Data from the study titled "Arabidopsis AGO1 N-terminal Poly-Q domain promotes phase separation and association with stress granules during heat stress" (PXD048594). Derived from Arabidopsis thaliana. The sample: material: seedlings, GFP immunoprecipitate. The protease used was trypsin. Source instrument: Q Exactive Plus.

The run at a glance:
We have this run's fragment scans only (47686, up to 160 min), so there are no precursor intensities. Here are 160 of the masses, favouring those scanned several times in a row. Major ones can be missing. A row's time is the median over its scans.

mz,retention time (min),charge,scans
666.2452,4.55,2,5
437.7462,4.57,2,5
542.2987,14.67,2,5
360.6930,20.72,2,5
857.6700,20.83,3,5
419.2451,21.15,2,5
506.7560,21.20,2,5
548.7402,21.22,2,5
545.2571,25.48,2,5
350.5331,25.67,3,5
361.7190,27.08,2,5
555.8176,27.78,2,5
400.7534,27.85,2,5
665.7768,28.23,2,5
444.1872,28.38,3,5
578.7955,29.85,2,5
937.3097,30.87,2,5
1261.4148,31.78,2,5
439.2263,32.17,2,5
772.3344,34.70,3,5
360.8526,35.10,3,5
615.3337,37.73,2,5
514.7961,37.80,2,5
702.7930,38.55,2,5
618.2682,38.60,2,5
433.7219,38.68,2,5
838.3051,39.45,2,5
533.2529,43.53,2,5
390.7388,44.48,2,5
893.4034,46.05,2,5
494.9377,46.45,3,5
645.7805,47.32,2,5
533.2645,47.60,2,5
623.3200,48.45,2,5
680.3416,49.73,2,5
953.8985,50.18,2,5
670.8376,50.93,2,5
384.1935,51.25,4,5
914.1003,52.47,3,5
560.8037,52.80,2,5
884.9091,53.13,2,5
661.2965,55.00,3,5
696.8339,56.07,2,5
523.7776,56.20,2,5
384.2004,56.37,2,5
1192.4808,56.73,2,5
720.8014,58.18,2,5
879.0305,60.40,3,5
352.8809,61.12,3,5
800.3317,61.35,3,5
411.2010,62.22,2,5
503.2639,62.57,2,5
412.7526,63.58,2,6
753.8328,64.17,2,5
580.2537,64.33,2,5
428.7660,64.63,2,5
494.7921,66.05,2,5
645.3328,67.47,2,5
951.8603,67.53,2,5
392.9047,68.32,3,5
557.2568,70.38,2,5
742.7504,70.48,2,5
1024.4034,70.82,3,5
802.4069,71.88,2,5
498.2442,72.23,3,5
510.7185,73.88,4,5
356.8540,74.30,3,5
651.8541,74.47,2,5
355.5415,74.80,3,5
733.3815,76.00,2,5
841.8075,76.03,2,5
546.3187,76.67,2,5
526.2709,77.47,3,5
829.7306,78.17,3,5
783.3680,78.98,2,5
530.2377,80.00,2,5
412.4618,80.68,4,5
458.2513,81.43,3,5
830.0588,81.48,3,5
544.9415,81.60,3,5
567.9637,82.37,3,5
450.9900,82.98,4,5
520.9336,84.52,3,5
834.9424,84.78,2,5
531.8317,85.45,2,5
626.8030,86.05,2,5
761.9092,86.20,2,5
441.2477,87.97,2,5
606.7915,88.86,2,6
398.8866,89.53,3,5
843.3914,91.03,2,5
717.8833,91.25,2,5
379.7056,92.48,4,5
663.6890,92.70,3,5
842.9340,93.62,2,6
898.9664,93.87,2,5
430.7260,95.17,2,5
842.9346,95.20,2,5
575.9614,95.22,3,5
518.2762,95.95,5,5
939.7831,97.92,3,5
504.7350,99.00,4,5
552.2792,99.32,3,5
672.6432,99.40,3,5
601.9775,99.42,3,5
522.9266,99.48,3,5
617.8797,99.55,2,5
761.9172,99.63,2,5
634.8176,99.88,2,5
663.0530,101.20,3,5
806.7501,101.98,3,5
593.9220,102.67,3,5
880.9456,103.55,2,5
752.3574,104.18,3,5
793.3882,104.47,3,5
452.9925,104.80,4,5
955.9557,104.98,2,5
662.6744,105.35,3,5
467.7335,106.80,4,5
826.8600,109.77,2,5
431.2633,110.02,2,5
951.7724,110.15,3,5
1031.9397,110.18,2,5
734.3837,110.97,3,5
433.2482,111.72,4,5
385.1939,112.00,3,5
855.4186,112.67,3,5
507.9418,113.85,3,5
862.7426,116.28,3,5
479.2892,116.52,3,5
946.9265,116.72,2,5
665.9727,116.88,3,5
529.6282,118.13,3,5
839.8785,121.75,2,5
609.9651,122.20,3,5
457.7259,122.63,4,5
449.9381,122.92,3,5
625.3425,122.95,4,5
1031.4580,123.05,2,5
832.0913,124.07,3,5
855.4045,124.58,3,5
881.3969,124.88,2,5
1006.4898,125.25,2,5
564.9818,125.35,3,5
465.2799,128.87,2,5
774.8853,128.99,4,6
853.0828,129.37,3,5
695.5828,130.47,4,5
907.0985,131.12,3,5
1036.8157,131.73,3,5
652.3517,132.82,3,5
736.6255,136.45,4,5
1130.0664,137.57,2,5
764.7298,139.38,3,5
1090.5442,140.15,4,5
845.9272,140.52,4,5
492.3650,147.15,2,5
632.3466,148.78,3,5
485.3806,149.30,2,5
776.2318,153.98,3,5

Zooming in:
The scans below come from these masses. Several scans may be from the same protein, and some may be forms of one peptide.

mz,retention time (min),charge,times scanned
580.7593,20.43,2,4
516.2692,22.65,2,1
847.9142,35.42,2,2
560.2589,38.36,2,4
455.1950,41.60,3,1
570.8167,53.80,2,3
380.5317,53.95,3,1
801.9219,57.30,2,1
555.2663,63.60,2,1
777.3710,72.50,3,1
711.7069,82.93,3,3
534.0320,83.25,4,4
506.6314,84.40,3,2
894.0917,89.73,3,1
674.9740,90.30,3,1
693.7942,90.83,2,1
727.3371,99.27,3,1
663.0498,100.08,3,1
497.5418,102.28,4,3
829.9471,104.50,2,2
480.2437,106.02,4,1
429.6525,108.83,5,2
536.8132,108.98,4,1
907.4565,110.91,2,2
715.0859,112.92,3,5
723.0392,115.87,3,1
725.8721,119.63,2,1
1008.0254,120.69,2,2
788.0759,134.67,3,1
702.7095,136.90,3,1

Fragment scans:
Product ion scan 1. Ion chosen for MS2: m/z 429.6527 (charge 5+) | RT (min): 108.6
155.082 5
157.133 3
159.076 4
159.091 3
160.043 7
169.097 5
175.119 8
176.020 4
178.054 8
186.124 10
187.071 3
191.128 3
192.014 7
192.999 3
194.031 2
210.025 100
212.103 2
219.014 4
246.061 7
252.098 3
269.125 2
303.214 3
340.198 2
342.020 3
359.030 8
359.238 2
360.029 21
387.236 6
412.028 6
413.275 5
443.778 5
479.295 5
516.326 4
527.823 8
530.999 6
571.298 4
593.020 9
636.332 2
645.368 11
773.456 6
Sequence: GPNVN[Deamidated]AAVRPLPALKENVKR [0.70]; or GPNVNAAVRPLPALKENVKR at M+1 [0.10]; or GPN[Deamidated]VNAAVRPLPALKENVKR [0.10]
From: Protein argonaute 1 (AGO1, O04379)
Marked peaks, taking the likeliest candidate: [(155.082, "b2"), (175.119, "y1"), (252.098, "b3-NH3"), (269.125, "b3"), (303.214, "y2"), (387.236, "y6^2"), (443.778, "y7^2"), (479.295, "y8^2"), (516.326, "y4"), (527.823, "y9^2"), (530.999, "y14^3"), (593.020, "y16^3"), (645.368, "y5"), (773.456, "y6")]

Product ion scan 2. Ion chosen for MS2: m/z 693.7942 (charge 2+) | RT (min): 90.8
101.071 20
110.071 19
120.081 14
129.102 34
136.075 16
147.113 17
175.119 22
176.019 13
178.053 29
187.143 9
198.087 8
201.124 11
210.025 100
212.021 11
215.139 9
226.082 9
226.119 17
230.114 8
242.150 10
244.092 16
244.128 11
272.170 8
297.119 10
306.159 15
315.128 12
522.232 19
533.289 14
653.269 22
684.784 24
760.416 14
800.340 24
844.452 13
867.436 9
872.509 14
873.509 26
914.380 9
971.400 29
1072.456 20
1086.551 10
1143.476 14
Sequence: QDATGNFMSEMR [0.99]
From: UDP-glycosyltransferase 75D1 (UGT75D1, O23406)
Marked peaks: [(101.071, "a1"), (120.081, "imm F"), (175.119, "y1"), (226.082, "b2-H2O"), (230.114, "ATG internal"), (244.092, "b2"), (297.119, "b3-H2O"), (306.159, "y2"), (315.128, "b3"), (522.232, "y4"), (653.269, "y5"), (684.784, "precursor-H2O^2"), (800.340, "y6"), (914.380, "y7"), (971.400, "y8"), (1072.456, "y9"), (1143.476, "y10")]

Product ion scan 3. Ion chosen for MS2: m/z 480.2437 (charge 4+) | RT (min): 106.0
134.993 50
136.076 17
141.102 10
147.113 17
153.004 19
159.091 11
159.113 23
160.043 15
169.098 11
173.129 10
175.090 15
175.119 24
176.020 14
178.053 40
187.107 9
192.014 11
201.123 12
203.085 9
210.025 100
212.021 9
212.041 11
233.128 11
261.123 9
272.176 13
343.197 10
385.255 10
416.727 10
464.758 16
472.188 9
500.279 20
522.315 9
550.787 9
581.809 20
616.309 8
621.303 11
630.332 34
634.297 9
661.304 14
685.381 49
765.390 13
Sequence: MASVNALMHQQGQHPLR [0.90]
From: Oligouridylate-binding protein 1C (UBP1C, Q9LJH8)
Marked peaks: [(175.090, "a2"), (175.119, "y1"), (203.085, "b2"), (385.255, "y3"), (522.315, "y4"), (550.787, "y9^2"), (616.309, "y10^2"), (765.390, "y13^2")]

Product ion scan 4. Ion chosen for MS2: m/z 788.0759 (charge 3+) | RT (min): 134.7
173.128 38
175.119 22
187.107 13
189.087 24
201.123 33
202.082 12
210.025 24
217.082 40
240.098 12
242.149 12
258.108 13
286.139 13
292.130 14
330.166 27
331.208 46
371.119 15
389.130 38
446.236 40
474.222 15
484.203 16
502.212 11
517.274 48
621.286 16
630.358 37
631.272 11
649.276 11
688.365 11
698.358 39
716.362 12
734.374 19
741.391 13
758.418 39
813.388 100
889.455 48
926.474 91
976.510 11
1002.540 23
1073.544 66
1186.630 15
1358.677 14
Sequence: SLEYQLLQQEQLMQLAN[Deamidated]GVR [0.99]
From: GYF domain-containing protein (At1g27430, F4HSW8)
Marked peaks: [(173.128, "a2"), (175.119, "y1"), (201.123, "b2"), (240.098, "QE-H2O internal"), (242.149, "QL internal"), (258.108, "QE internal"), (292.130, "YQ internal"), (330.166, "b3"), (331.208, "y3"), (446.236, "y4"), (517.274, "y5"), (621.286, "b5"), (630.358, "y6"), (716.362, "b6-H2O"), (734.374, "b6"), (741.391, "y7-NH3"), (758.418, "y7"), (889.455, "y8"), (1002.540, "y9")]

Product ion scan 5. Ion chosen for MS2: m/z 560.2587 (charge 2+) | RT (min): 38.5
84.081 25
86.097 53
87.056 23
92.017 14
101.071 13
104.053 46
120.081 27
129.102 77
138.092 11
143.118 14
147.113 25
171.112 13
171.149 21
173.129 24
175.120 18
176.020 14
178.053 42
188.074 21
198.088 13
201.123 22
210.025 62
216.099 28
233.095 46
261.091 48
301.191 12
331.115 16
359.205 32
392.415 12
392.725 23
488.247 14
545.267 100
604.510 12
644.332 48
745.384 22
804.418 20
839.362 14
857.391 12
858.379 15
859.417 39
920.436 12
Sequence: MENTVGEPSR [0.99]
From: Prostaglandin E synthase 2 (MJC20.26, Q9FHX0)
Marked peaks: [(87.056, "imm N"), (104.053, "imm M"), (175.120, "y1"), (233.095, "a2"), (261.091, "b2"), (359.205, "y3"), (488.247, "y4"), (545.267, "y5"), (644.332, "y6"), (745.384, "y7"), (858.379, "b8"), (859.417, "y8")]

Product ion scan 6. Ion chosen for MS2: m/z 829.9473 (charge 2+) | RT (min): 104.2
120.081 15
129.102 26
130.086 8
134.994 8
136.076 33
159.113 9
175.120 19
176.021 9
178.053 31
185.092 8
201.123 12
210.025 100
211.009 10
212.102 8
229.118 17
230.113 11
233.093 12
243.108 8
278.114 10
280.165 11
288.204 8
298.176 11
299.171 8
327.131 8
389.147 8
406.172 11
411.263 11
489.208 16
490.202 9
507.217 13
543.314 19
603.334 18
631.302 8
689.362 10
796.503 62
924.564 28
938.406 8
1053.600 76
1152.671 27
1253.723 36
Sequence: YNQTVEQPLNLAIR [0.99]
From: RNA recognition motif (RRM)-containing protein (ATSPEN2, F4JRD9)
Marked peaks: [(136.076, "imm Y"), (175.120, "y1"), (201.123, "TV internal"), (212.102, "QT-H2O internal"), (229.118, "VE internal"), (230.113, "QT internal"), (243.108, "NQ internal"), (278.114, "b2"), (288.204, "y2"), (299.171, "NLA internal"), (389.147, "b3-NH3"), (406.172, "b3"), (489.208, "b4-H2O"), (507.217, "b4"), (796.503, "y7"), (924.564, "y8"), (1053.600, "y9"), (1152.671, "y10"), (1253.723, "y11")]

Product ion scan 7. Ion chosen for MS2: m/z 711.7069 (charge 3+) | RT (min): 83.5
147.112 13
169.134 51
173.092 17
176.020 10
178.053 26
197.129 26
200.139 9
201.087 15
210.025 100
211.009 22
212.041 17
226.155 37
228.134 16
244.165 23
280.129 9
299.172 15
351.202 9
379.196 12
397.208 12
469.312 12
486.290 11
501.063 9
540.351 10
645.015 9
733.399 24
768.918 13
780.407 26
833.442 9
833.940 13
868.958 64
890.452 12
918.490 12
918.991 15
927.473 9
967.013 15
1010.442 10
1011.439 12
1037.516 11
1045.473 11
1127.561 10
Sequence: EAPVAEAPKLAEEEEAPKPK [0.99]
From: Probable elongation factor 1-gamma 1 (At1g09640, O04487)
Marked peaks: [(147.112, "y1"), (173.092, "a2"), (201.087, "b2"), (226.155, "y2-H2O"), (244.165, "y2"), (280.129, "b3-H2O"), (379.196, "b4-H2O"), (397.208, "b4"), (469.312, "y4"), (540.351, "y5"), (645.015, "y18^3"), (733.399, "y13^2"), (768.918, "y14^2"), (833.442, "y15^2"), (833.940, "y15^2 iso1"), (868.958, "y16^2"), (918.490, "y17^2"), (918.991, "y17^2 iso1"), (927.473, "y8"), (967.013, "y18^2"), (1127.561, "y10")]

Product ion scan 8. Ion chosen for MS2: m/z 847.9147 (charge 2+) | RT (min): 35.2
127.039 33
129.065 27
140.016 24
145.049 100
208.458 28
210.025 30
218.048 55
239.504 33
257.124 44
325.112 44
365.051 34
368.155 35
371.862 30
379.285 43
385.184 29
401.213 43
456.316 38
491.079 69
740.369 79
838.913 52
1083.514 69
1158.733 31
Sequence: QQQQVQNTPNQPER [0.90]
From: RNA recognition motif (RRM)-containing protein (ATSPEN2, F4JRD9)
Marked peaks: [(257.124, "b2"), (368.155, "b3-NH3"), (385.184, "b3"), (401.213, "y3"), (740.369, "b6"), (838.913, "precursor-H2O^2"), (1083.514, "y9")]

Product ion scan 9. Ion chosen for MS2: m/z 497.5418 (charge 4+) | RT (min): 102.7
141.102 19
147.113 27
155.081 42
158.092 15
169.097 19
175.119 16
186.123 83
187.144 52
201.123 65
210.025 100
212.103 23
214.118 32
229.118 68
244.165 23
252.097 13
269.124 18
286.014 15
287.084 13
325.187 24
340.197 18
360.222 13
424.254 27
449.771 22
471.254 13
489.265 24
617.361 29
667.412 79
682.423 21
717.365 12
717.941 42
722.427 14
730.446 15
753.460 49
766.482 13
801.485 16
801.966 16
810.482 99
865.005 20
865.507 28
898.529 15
Sequence: GPNVNAAVRPLPALKENVK [0.99]
From: Protein argonaute 1 (AGO1, O04379)
Marked peaks: [(147.113, "y1"), (155.081, "b2"), (252.097, "b3-NH3"), (269.124, "b3"), (360.222, "y3"), (449.771, "y8^2"), (471.254, "y4-H2O"), (489.265, "y4"), (617.361, "y5"), (682.423, "y12^2"), (717.941, "y13^2"), (730.446, "y6"), (753.460, "y14^2"), (801.485, "y7"), (801.966, "y15-NH3^2"), (810.482, "y15^2"), (898.529, "y8")]

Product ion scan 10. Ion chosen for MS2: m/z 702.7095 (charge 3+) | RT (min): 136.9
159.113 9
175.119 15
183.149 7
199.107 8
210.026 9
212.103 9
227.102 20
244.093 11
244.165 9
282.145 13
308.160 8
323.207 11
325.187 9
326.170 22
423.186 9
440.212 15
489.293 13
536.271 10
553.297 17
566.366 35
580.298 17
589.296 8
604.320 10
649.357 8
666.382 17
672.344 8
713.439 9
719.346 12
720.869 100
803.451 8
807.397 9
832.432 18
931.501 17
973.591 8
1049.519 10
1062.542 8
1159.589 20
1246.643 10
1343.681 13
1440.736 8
Sequence: NPLDLLPPSPMVLDDWKR [0.99]
From: Probable elongation factor 1-gamma 1 (At1g09640, O04487) (or a close relative)
Marked peaks: [(175.119, "y1"), (212.103, "b2"), (282.145, "PPS internal"), (308.160, "b3-NH3"), (325.187, "b3"), (326.170, "PLD internal"), (423.186, "b4-NH3"), (440.212, "b4"), (489.293, "y3"), (536.271, "b5-NH3"), (553.297, "b5"), (580.298, "y9^2"), (604.320, "y4"), (649.357, "b6-NH3"), (666.382, "b6"), (672.344, "y11^2"), (719.346, "y5"), (720.869, "y12^2"), (832.432, "y6"), (931.501, "y7"), (1062.542, "y8"), (1159.589, "y9"), (1343.681, "y11"), (1440.736, "y12")]

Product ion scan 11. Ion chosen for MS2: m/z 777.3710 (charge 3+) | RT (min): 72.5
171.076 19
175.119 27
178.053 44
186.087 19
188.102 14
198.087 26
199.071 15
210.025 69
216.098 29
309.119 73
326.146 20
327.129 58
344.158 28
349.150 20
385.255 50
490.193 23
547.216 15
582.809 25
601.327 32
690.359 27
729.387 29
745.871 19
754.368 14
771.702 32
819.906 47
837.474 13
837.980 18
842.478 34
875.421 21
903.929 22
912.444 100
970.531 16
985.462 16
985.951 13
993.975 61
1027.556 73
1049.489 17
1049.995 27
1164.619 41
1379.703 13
Sequence: QSQYGQMQSQHGQLQSEPIR [0.99]
From: GYF domain-containing protein (At1g27430, F4HSW8)
Marked peaks: [(175.119, "y1"), (186.087, "GQ internal"), (188.102, "a2"), (198.087, "b2-H2O"), (199.071, "b2-NH3"), (216.098, "b2"), (326.146, "b3-H2O"), (327.129, "b3-NH3"), (344.158, "b3"), (349.150, "QYG internal"), (385.255, "y3"), (490.193, "b4-NH3"), (547.216, "b5-NH3"), (582.809, "y10^2"), (601.327, "y5"), (690.359, "y12^2"), (729.387, "y6"), (745.871, "y13-NH3^2"), (771.702, "precursor-NH3^3"), (819.906, "y14^2"), (842.478, "y7"), (875.421, "y15-NH3^2"), (903.929, "y16-NH3^2"), (912.444, "y16^2"), (970.531, "y8"), (985.462, "y17-NH3^2"), (993.975, "y17^2"), (1027.556, "y9"), (1049.489, "y18-NH3^2"), (1049.995, "y18-NH3^2 iso1"), (1164.619, "y10"), (1379.703, "y12")]

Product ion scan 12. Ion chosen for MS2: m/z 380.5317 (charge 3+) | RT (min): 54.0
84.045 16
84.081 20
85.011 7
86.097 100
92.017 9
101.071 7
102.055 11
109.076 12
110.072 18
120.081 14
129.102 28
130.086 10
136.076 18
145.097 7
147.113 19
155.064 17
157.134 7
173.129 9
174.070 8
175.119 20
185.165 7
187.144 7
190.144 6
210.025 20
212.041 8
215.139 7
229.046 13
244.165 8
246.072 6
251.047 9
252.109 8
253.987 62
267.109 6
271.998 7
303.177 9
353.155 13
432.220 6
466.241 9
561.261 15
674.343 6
Sequence: HNTLLEEQR [0.99]
From: GYF domain-containing protein (At1g27430, F4HSW8)
Marked peaks: [(84.045, "imm E-H2O"), (86.097, "imm L/I"), (101.071, "imm Q"), (102.055, "imm E"), (110.072, "imm H"), (175.119, "y1"), (252.109, "b2"), (303.177, "y2"), (353.155, "b3"), (432.220, "y3"), (466.241, "b4"), (561.261, "y4"), (674.343, "y5")]

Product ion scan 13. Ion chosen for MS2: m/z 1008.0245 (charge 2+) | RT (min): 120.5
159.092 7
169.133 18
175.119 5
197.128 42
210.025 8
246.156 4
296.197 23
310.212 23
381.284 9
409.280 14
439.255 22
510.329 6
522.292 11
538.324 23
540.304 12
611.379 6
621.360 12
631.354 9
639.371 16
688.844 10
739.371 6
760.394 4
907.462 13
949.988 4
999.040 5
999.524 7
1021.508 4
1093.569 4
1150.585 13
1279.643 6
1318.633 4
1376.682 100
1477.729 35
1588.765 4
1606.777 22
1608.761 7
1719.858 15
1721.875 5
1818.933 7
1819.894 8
Sequence: VPVLETPEGSVFESNAIAR [0.99]
From: Probable elongation factor 1-gamma 1 (At1g09640, O04487)
Marked peaks: [(169.133, "a2"), (175.119, "y1"), (197.128, "b2"), (246.156, "y2"), (296.197, "b3"), (310.212, "PVL internal"), (381.284, "a4"), (409.280, "b4"), (439.255, "PVLE internal"), (510.329, "a5"), (538.324, "b5"), (540.304, "PVLET internal"), (611.379, "a6"), (621.360, "b6-H2O"), (631.354, "y6"), (639.371, "b6"), (688.844, "y13^2"), (739.371, "y14^2"), (760.394, "y7"), (907.462, "y8"), (1093.569, "y10"), (1150.585, "y11"), (1376.682, "y13"), (1477.729, "y14"), (1588.765, "y15-H2O"), (1606.777, "y15"), (1719.858, "y16"), (1818.933, "y17")]

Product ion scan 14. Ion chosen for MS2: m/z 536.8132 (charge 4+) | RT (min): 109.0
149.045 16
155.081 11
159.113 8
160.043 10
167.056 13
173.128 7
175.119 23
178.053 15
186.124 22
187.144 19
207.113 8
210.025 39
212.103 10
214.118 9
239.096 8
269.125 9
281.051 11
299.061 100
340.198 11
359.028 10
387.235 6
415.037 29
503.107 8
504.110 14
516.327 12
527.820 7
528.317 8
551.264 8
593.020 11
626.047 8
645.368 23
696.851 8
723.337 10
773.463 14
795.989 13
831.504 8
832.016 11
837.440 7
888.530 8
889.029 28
Against scan 9, this peptide measures about 157.09 Da heavier. Recurring here: that scan's b2 and b3. Shifted by that mass, divided by the ion's charge: that scan's y15^2 to 889.029 (y16^2 here).
Sequence: GPNVN[Deamidated]AAVRPLPALKENVKR [0.85]; or GPN[Deamidated]VNAAVRPLPALKENVKR [0.05]
Localization is not certain.
From: Protein argonaute 1 (AGO1, O04379)
Marked peaks, taking the likeliest candidate: [(155.081, "b2"), (175.119, "y1"), (269.125, "b3"), (387.235, "y6^2"), (516.327, "y4"), (527.820, "y9^2"), (528.317, "y9^2 iso1"), (593.020, "y16^3"), (626.047, "y17^3"), (645.368, "y5"), (773.463, "y6"), (795.989, "y14^2"), (889.029, "y16^2")]

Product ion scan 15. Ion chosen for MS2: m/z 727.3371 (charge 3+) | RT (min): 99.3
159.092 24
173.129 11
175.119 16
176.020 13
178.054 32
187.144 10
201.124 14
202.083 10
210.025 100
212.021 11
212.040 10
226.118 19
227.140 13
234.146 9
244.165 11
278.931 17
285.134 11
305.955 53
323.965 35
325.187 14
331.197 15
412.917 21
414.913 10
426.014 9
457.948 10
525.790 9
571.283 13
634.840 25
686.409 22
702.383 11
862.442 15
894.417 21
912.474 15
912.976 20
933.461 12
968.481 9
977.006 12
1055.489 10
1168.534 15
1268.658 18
Sequence: RLGEDPNSWMVGGSTDDKSK at M+1 [0.50]; or RLGEDPN[Deamidated]SWMVGGSTDDKSK [0.10]
Deamidation and a 13C precursor both add about 1 Da.
From: GYF domain-containing protein (At1g27430, F4HSW8), if the peptide is right
Marked peaks, taking the likeliest candidate: [(159.092, "imm W"), (234.146, "y2"), (571.283, "b5"), (894.417, "y9"), (1055.489, "b9"), (1168.534, "b10-H2O")]

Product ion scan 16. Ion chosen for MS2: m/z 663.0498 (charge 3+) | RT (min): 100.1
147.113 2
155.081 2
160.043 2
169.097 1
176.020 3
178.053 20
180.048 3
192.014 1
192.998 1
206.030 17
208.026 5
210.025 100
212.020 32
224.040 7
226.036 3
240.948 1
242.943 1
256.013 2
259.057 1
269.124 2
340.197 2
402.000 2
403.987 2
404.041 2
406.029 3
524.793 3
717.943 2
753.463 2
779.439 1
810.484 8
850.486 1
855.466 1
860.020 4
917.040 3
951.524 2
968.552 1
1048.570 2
The same neutral mass as scan 9, at another charge, but 3 min earlier. The peaks in common include scan 9's b2, b3, y1, y13^2, y14^2 and y15^2.
Sequence: GPNVNAAVRPLPALKENVK [0.90]
From: Protein argonaute 1 (AGO1, O04379)
Marked peaks: [(147.113, "y1"), (155.081, "b2"), (269.124, "b3"), (717.943, "y13^2"), (753.463, "y14^2"), (810.484, "y15^2"), (860.020, "y16^2"), (917.040, "y17^2")]

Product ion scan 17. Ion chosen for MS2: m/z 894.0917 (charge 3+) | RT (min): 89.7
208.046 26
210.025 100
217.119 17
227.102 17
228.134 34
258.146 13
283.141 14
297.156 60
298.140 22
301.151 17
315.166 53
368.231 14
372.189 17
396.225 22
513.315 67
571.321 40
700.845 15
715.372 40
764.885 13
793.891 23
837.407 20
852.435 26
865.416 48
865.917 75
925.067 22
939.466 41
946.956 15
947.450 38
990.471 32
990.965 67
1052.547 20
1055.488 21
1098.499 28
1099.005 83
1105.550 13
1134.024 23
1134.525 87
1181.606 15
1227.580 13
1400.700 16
Sequence: LNSVASESYGSGGAGYQLSHGSPEAVR [0.99]
From: GYF domain-containing protein (At1g27430, F4HSW8)
Marked peaks: [(227.102, "PE internal"), (228.134, "b2"), (258.146, "SVA internal"), (283.141, "NSV-H2O internal"), (297.156, "b3-H2O"), (298.140, "b3-NH3"), (301.151, "NSV internal"), (315.166, "b3"), (372.189, "NSVA internal"), (396.225, "b4-H2O"), (571.321, "y5"), (700.845, "y13^2"), (715.372, "y7"), (764.885, "y15^2"), (852.435, "y8"), (865.416, "y18^2"), (865.917, "y18^2 iso1"), (939.466, "y9"), (946.956, "y19^2"), (990.471, "y20^2"), (990.965, "y20^2 iso1"), (1052.547, "y10"), (1055.488, "b22^2"), (1098.499, "y22^2"), (1134.024, "y23^2"), (1134.525, "b12-H2O"), (1400.700, "y13")]

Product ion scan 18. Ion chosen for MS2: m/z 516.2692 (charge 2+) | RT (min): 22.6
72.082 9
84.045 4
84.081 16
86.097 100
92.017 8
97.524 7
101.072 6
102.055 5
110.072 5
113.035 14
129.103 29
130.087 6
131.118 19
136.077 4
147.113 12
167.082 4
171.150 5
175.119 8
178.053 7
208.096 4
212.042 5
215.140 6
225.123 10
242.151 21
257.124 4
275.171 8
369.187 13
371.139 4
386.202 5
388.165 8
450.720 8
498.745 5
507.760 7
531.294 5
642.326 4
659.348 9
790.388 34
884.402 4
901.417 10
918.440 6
Sequence: IQMQQQQK [0.99]
From: GYF domain-containing protein (At1g27430, F4HSW8)
Marked peaks: [(84.045, "imm Q-NH3"), (84.081, "imm K-NH3"), (86.097, "imm L/I"), (101.072, "imm Q"), (129.103, "y1-H2O"), (130.087, "y1-NH3"), (147.113, "y1"), (225.123, "b2-NH3"), (242.151, "b2"), (257.124, "QQ internal"), (275.171, "y2"), (386.202, "y3-NH3"), (388.165, "QMQ internal"), (507.760, "precursor-NH3^2"), (531.294, "y4"), (642.326, "y5-NH3"), (659.348, "y5"), (790.388, "y6"), (901.417, "y7-NH3"), (918.440, "y7")]

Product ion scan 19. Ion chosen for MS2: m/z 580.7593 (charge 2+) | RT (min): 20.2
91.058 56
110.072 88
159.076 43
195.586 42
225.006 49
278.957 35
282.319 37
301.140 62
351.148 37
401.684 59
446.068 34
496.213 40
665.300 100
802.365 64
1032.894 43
Sequence: DATAHMQSSGR [0.60]
From: GYF domain-containing protein (At1g27430, F4HSW8), if the peptide is right
Marked peaks: [(110.072, "imm H"), (159.076, "a2"), (401.684, "y7^2"), (496.213, "b5"), (665.300, "y6"), (802.365, "y7")]

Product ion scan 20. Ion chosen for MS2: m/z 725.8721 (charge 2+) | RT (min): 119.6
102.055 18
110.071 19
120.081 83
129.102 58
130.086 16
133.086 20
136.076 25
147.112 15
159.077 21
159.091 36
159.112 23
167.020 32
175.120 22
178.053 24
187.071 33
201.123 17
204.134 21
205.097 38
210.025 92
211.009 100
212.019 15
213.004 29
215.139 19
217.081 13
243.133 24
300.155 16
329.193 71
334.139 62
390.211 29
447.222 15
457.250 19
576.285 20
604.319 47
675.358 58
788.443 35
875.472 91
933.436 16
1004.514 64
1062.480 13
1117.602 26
Sequence: FGELESLAFQPGR [0.99]
From: RNA recognition motif (RRM)-containing protein (ATSPEN2, F4JRD9)
Marked peaks: [(102.055, "imm E"), (120.081, "imm F"), (159.077, "GE-CO internal"), (175.120, "y1"), (187.071, "GE internal"), (201.123, "SL internal"), (205.097, "b2"), (215.139, "EL-CO internal"), (217.081, "ES internal"), (243.133, "EL internal"), (300.155, "GEL internal"), (329.193, "y3"), (334.139, "b3"), (447.222, "b4"), (457.250, "y4"), (604.319, "y5"), (675.358, "y6"), (788.443, "y7"), (875.472, "y8"), (1004.514, "y9"), (1117.602, "y10")]

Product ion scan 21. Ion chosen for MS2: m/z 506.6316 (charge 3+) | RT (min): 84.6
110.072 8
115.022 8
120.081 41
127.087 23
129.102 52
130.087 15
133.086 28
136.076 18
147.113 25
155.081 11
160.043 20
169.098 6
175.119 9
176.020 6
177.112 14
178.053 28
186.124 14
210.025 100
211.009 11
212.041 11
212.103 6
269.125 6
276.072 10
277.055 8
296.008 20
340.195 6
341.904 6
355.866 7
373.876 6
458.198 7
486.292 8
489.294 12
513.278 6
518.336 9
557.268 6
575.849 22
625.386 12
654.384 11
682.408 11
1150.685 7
Compared with scan 14, this peptide measures about 626.35 Da lighter. Shared peaks include that scan's b2 and b3. Shifted by that mass, divided by the ion's charge: that scan's y6 to 147.113 (y1 here), y16^2 to 575.849 (y11^2 here).
Sequence: GPNVN[Deamidated]AAVRPLPALK [0.90]
From: Protein argonaute 1 (AGO1, O04379)
Marked peaks: [(127.087, "a2"), (129.102, "y1-H2O"), (130.087, "y1-NH3"), (147.113, "y1"), (155.081, "b2"), (269.125, "b3"), (518.336, "y10^2"), (575.849, "y11^2"), (625.386, "y12^2"), (682.408, "y13^2"), (1150.685, "y11")]

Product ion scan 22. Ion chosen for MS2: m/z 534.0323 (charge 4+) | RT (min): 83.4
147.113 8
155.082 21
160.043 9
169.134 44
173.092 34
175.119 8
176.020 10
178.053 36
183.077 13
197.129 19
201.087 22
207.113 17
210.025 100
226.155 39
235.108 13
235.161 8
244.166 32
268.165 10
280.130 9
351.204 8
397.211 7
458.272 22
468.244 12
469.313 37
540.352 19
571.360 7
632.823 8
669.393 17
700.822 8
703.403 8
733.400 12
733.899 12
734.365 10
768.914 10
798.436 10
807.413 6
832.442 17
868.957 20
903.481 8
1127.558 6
The same neutral mass as scan 7, at another charge and at about the same time. Recurring here: that scan's y1, y2, y4, y5, y10, y13^2, y14^2 and y16^2.
Sequence: EAPVAEAPKLAEEEEAPKPK [0.99]
From: Probable elongation factor 1-gamma 1 (At1g09640, O04487)
Marked peaks: [(147.113, "y1"), (173.092, "a2"), (183.077, "b2-H2O"), (201.087, "b2"), (226.155, "y2-H2O"), (235.161, "y4^2"), (244.166, "y2"), (268.165, "APV internal"), (280.130, "b3-H2O"), (397.211, "b4"), (468.244, "b5"), (469.313, "y4"), (540.352, "y5"), (669.393, "y6"), (733.400, "y13^2"), (733.899, "y13^2 iso1"), (768.914, "y14^2"), (798.436, "y7"), (868.957, "y16^2"), (1127.558, "y10")]

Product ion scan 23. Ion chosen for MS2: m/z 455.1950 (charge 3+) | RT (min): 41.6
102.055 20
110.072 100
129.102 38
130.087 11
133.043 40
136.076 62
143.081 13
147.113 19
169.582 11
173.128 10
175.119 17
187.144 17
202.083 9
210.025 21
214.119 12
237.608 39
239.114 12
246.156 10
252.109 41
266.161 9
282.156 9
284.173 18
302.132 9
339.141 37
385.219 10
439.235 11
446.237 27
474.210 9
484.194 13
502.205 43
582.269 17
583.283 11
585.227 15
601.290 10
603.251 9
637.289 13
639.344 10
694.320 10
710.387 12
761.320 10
Sequence: SNMDTEHDKMR [0.60]
From: GYF domain-containing protein (At1g27430, F4HSW8), if the peptide is right
Marked peaks: [(102.055, "imm E"), (110.072, "imm H"), (175.119, "y1"), (202.083, "b2")]

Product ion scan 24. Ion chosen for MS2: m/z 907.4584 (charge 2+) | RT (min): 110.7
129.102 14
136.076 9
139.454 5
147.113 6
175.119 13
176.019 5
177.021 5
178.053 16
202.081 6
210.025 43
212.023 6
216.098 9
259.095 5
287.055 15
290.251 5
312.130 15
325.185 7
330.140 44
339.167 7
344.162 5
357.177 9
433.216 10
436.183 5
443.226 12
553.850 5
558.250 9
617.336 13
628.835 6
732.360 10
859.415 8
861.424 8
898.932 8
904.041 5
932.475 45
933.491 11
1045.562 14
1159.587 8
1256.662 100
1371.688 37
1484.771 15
Sequence: NSQIDPNISLDALSGNR [0.99]
From: GYF domain-containing protein (At1g27430, F4HSW8)
Marked peaks: [(175.119, "y1"), (202.081, "b2"), (216.098, "SQ internal"), (312.130, "b3-H2O"), (325.185, "PNI internal"), (330.140, "b3"), (357.177, "QID internal"), (433.216, "y4"), (443.226, "b4"), (558.250, "b5"), (617.336, "y6"), (628.835, "y12^2"), (732.360, "y7"), (898.932, "precursor-NH3^2"), (932.475, "y9"), (1045.562, "y10"), (1159.587, "y11"), (1256.662, "y12"), (1371.688, "y13"), (1484.771, "y14")]

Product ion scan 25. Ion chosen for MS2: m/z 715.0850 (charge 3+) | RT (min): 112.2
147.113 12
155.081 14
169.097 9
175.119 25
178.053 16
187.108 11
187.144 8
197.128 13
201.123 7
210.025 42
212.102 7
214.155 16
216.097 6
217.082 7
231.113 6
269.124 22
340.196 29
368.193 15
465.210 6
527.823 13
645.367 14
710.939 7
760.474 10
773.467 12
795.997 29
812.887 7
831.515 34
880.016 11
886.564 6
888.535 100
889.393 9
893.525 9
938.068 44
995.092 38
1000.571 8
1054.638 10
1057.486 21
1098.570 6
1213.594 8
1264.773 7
Against scan 14, the neutral mass is about 0.99 Da lighter. Recurring here: scan 14's b2, b3, y1, y5, y6, y9^2 and y14^2. Moved by the same mass, divided by the ion's charge: that scan's y16^2 to 888.535.
Sequence: GPNVNAAVRPLPALKENVKR [0.99]
From: Protein argonaute 1 (AGO1, O04379)
Marked peaks: [(155.081, "b2"), (169.097, "PA internal"), (175.119, "y1"), (212.102, "PN internal"), (269.124, "b3"), (340.196, "a4"), (368.193, "b4"), (465.210, "b5-NH3"), (527.823, "y9^2"), (645.367, "y5"), (710.939, "y12^2"), (760.474, "y13^2"), (773.467, "y6"), (795.997, "y14^2"), (831.515, "y15^2"), (880.016, "y16-NH3^2"), (888.535, "y16^2"), (938.068, "y17^2"), (995.092, "y18^2"), (1054.638, "y9"), (1264.773, "y11")]

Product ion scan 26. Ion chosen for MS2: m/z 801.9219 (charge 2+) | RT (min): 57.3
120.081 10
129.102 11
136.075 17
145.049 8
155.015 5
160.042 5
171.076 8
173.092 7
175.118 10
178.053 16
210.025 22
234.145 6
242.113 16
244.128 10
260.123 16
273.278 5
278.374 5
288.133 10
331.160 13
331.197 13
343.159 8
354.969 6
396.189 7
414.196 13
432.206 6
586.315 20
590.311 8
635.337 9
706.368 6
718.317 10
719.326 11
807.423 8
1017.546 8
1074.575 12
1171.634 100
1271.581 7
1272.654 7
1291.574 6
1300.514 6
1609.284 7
Sequence: STAATPGPITATATQSK [0.99]
From: Uncharacterized protein AT4g14740 (dl3410c, O23330)
Marked peaks: [(129.102, "y1-H2O"), (171.076, "b2-H2O"), (173.092, "TA internal"), (234.145, "y2"), (242.113, "b3-H2O"), (244.128, "TAA internal"), (260.123, "b3"), (331.160, "b4"), (414.196, "b5-H2O"), (432.206, "b5"), (586.315, "y12^2"), (635.337, "y6"), (706.368, "y7"), (807.423, "y8"), (1017.546, "y10"), (1074.575, "y11"), (1171.634, "y12"), (1272.654, "y13")]

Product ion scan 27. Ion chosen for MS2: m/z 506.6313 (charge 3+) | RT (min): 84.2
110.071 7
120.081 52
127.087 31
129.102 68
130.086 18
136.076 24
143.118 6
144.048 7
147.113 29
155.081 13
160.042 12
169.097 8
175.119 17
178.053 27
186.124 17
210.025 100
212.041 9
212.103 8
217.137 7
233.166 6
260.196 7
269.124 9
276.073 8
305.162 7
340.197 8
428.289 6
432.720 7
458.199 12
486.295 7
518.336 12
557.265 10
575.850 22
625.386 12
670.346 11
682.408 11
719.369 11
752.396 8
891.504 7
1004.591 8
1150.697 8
Same precursor as scan 21 and at about the same time. Recurring here: that scan's b2, b3, y1, y10^2, y11, y11^2, y12^2 and y13^2.
Sequence: GPNVN[Deamidated]AAVRPLPALK [0.99]
From: Protein argonaute 1 (AGO1, O04379)
Marked peaks: [(127.087, "a2"), (129.102, "y1-H2O"), (130.086, "y1-NH3"), (147.113, "y1"), (155.081, "b2"), (260.196, "y2"), (269.124, "b3"), (428.289, "y4"), (518.336, "y10^2"), (575.850, "y11^2"), (625.386, "y12^2"), (682.408, "y13^2"), (1150.697, "y11")]

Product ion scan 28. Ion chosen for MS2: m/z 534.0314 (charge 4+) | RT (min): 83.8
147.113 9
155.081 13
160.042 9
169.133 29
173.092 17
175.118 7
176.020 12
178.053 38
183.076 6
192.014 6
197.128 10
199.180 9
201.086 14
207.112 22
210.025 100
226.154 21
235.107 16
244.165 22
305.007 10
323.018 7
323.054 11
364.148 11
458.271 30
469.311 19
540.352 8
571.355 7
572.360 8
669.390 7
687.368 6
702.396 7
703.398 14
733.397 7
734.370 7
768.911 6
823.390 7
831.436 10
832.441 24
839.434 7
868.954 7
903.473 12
Same neutral mass as scan 7, in a different charge state and at about the same time. Shared peaks include scan 7's b2, y1, y2, y4, y5, y13^2, y14^2 and y16^2.
Sequence: EAPVAEAPKLAEEEEAPKPK [0.90]
From: Probable elongation factor 1-gamma 1 (At1g09640, O04487)
Marked peaks: [(147.113, "y1"), (173.092, "a2"), (183.076, "b2-H2O"), (201.086, "b2"), (226.154, "y2-H2O"), (244.165, "y2"), (469.311, "y4"), (540.352, "y5"), (669.390, "y6"), (733.397, "y13^2"), (768.911, "y14^2"), (868.954, "y16^2")]

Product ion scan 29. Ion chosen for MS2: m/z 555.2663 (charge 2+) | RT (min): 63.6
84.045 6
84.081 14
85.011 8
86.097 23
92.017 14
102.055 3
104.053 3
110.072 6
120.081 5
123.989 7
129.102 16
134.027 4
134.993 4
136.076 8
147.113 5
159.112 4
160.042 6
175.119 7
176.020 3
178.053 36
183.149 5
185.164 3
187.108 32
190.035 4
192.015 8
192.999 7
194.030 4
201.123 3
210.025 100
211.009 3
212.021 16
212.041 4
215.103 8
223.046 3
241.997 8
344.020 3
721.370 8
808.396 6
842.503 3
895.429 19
Sequence: DVSSSTMNLR [0.90]
From: Kinesin-like protein KIN-13B (KIN13B, Q940Y8)
Marked peaks: [(86.097, "imm L/I"), (104.053, "imm M"), (175.119, "y1"), (187.108, "a2"), (215.103, "b2"), (721.370, "y6"), (808.396, "y7"), (895.429, "y8")]

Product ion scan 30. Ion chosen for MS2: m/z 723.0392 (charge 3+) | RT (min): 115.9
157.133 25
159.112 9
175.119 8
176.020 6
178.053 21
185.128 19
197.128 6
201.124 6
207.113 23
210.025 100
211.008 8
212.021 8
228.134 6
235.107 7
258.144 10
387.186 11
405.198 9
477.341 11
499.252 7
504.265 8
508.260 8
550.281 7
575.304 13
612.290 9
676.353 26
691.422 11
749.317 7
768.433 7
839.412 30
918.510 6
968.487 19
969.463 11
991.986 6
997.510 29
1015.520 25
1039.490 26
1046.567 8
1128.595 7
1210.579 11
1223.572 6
Sequence: ALEGPKQFGSLAEYTAVEEK [0.90]
From: NADPH-dependent alkenal/one oxidoreductase, chloroplastic (AOR, Q9ZUC1)
Marked peaks: [(157.133, "a2"), (185.128, "b2"), (201.124, "SL internal"), (258.144, "y2-H2O"), (387.186, "y3-H2O"), (405.198, "y3"), (499.252, "b10-H2O^2"), (504.265, "y4"), (508.260, "b10^2"), (575.304, "y5"), (676.353, "y6"), (839.412, "y7"), (991.986, "y18^2"), (997.510, "b10-H2O"), (1015.520, "b10"), (1039.490, "y9"), (1128.595, "b11")]

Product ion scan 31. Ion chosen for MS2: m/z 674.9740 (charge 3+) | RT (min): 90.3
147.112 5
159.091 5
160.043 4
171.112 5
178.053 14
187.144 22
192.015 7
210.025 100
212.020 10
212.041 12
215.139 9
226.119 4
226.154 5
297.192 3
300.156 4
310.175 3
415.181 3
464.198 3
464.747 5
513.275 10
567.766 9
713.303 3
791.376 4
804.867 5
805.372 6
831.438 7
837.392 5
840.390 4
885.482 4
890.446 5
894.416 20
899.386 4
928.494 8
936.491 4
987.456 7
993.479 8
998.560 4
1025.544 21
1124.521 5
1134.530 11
Sequence: LGEDPNSWMVGGSTDDKSK [0.99]
From: GYF domain-containing protein (At1g27430, F4HSW8)
Marked peaks: [(147.112, "y1"), (159.091, "imm W"), (171.112, "b2"), (300.156, "b3"), (415.181, "b4"), (713.303, "b7"), (804.867, "y15^2"), (805.372, "y15^2 iso1"), (837.392, "y8"), (894.416, "y9"), (899.386, "b8"), (993.479, "y10"), (1124.521, "y11")]

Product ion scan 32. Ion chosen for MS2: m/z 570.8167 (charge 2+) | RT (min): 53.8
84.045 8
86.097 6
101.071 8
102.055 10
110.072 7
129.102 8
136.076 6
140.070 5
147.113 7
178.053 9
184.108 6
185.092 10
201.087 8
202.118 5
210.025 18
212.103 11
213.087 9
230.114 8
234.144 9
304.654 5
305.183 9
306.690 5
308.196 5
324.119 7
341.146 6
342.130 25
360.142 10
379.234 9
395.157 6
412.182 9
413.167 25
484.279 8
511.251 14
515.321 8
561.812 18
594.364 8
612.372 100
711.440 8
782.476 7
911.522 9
Sequence: QTEAVPPIASK [0.99]
From: Probable elongation factor 1-gamma 1 (At1g09640, O04487)
Marked peaks: [(84.045, "imm E-H2O"), (86.097, "imm L/I"), (101.071, "a1"), (102.055, "imm E"), (129.102, "y1-H2O"), (147.113, "y1"), (201.087, "EA internal"), (202.118, "a2"), (212.103, "b2-H2O"), (213.087, "b2-NH3"), (230.114, "b2"), (234.144, "y2"), (305.183, "y3"), (306.690, "y6^2"), (308.196, "PPI internal"), (341.146, "b3-H2O"), (342.130, "b3-NH3"), (379.234, "PPIA internal"), (412.182, "b4-H2O"), (413.167, "b4-NH3"), (511.251, "b5-H2O"), (515.321, "y5"), (561.812, "precursor-H2O^2"), (594.364, "y6-H2O"), (612.372, "y6"), (711.440, "y7"), (782.476, "y8"), (911.522, "y9")]

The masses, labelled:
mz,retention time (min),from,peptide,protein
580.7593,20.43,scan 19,DATAHMQSSGR (uncertain),"GYF domain-containing protein (F4HSW8), if the peptide is right"
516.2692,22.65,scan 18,IQMQQQQK,GYF domain-containing protein (F4HSW8)
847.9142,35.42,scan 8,QQQQVQNTPNQPER,ATSPEN2
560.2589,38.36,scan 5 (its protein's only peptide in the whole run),MENTVGEPSR,MJC20.26 (rests on one peptide)
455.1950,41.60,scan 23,SNMDTEHDKMR (uncertain),"GYF domain-containing protein (F4HSW8), if the peptide is right"
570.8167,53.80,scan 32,QTEAVPPIASK,At1g09640
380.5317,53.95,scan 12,HNTLLEEQR,GYF domain-containing protein (F4HSW8)
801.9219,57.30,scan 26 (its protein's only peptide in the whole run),STAATPGPITATATQSK,Uncharacterized protein AT4g14740 (O23330) (rests on one peptide)
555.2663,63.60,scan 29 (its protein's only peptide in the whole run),DVSSSTMNLR,KIN13B (rests on one peptide)
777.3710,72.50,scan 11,QSQYGQMQSQHGQLQSEPIR,GYF domain-containing protein (F4HSW8)
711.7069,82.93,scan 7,EAPVAEAPKLAEEEEAPKPK,At1g09640
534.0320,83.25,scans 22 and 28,EAPVAEAPKLAEEEEAPKPK,At1g09640
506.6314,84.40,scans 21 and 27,GPNVN[Deamidated]AAVRPLPALK,AGO1
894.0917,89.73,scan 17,LNSVASESYGSGGAGYQLSHGSPEAVR,GYF domain-containing protein (F4HSW8)
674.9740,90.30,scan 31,LGEDPNSWMVGGSTDDKSK,GYF domain-containing protein (F4HSW8)
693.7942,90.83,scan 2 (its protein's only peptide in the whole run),QDATGNFMSEMR,UGT75D1 (rests on one peptide)
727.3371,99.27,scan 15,RLGEDPNSWMVGGSTDDKSK at M+1 (uncertain),"GYF domain-containing protein (F4HSW8), if the peptide is right"
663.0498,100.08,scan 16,GPNVNAAVRPLPALKENVK,AGO1
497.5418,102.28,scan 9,GPNVNAAVRPLPALKENVK,AGO1
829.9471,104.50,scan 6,YNQTVEQPLNLAIR,ATSPEN2
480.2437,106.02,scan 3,MASVNALMHQQGQHPLR,UBP1C
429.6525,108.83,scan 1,GPNVN[Deamidated]AAVRPLPALKENVKR (modification uncertain),AGO1
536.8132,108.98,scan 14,GPNVN[Deamidated]AAVRPLPALKENVKR (site uncertain),AGO1
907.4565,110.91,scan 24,NSQIDPNISLDALSGNR,GYF domain-containing protein (F4HSW8)
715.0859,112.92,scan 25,GPNVNAAVRPLPALKENVKR,AGO1
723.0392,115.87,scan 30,ALEGPKQFGSLAEYTAVEEK,AOR
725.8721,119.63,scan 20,FGELESLAFQPGR,ATSPEN2
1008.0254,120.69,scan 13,VPVLETPEGSVFESNAIAR,At1g09640
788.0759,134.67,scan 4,SLEYQLLQQEQLMQLAN[Deamidated]GVR,GYF domain-containing protein (F4HSW8)
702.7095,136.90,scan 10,NPLDLLPPSPMVLDDWKR,At1g09640 (or a close relative)

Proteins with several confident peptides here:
- Scans 1, 9, 14, 16, 21, 25 and 27: 3 peptides of Protein argonaute 1 (AGO1, O04379). These scans cover residues 1024-1043 of its 1048 residues.
- Scans 4, 11, 12, 17, 18, 24 and 31: 7 peptides of GYF domain-containing protein (At1g27430, F4HSW8). These scans cover residues 405-431, 721-737, 794-801, 931-979 and 1153-1171 of its 1492 residues. Scans 15, 19 and 23 may belong here too.
- Scans 6, 8 and 20: 3 peptides of RNA recognition motif (RRM)-containing protein (ATSPEN2, F4JRD9). These scans cover residues 46-58, 414-427 and 738-751 of its 823 residues.
- Scans 7, 10, 13, 22, 28 and 32: 4 peptides of Probable elongation factor 1-gamma 1 (At1g09640, O04487). These scans cover residues 54-72, 208-218, 234-253 and 256-273 of its 414 residues. 1 of the peptides could also come from a close relative.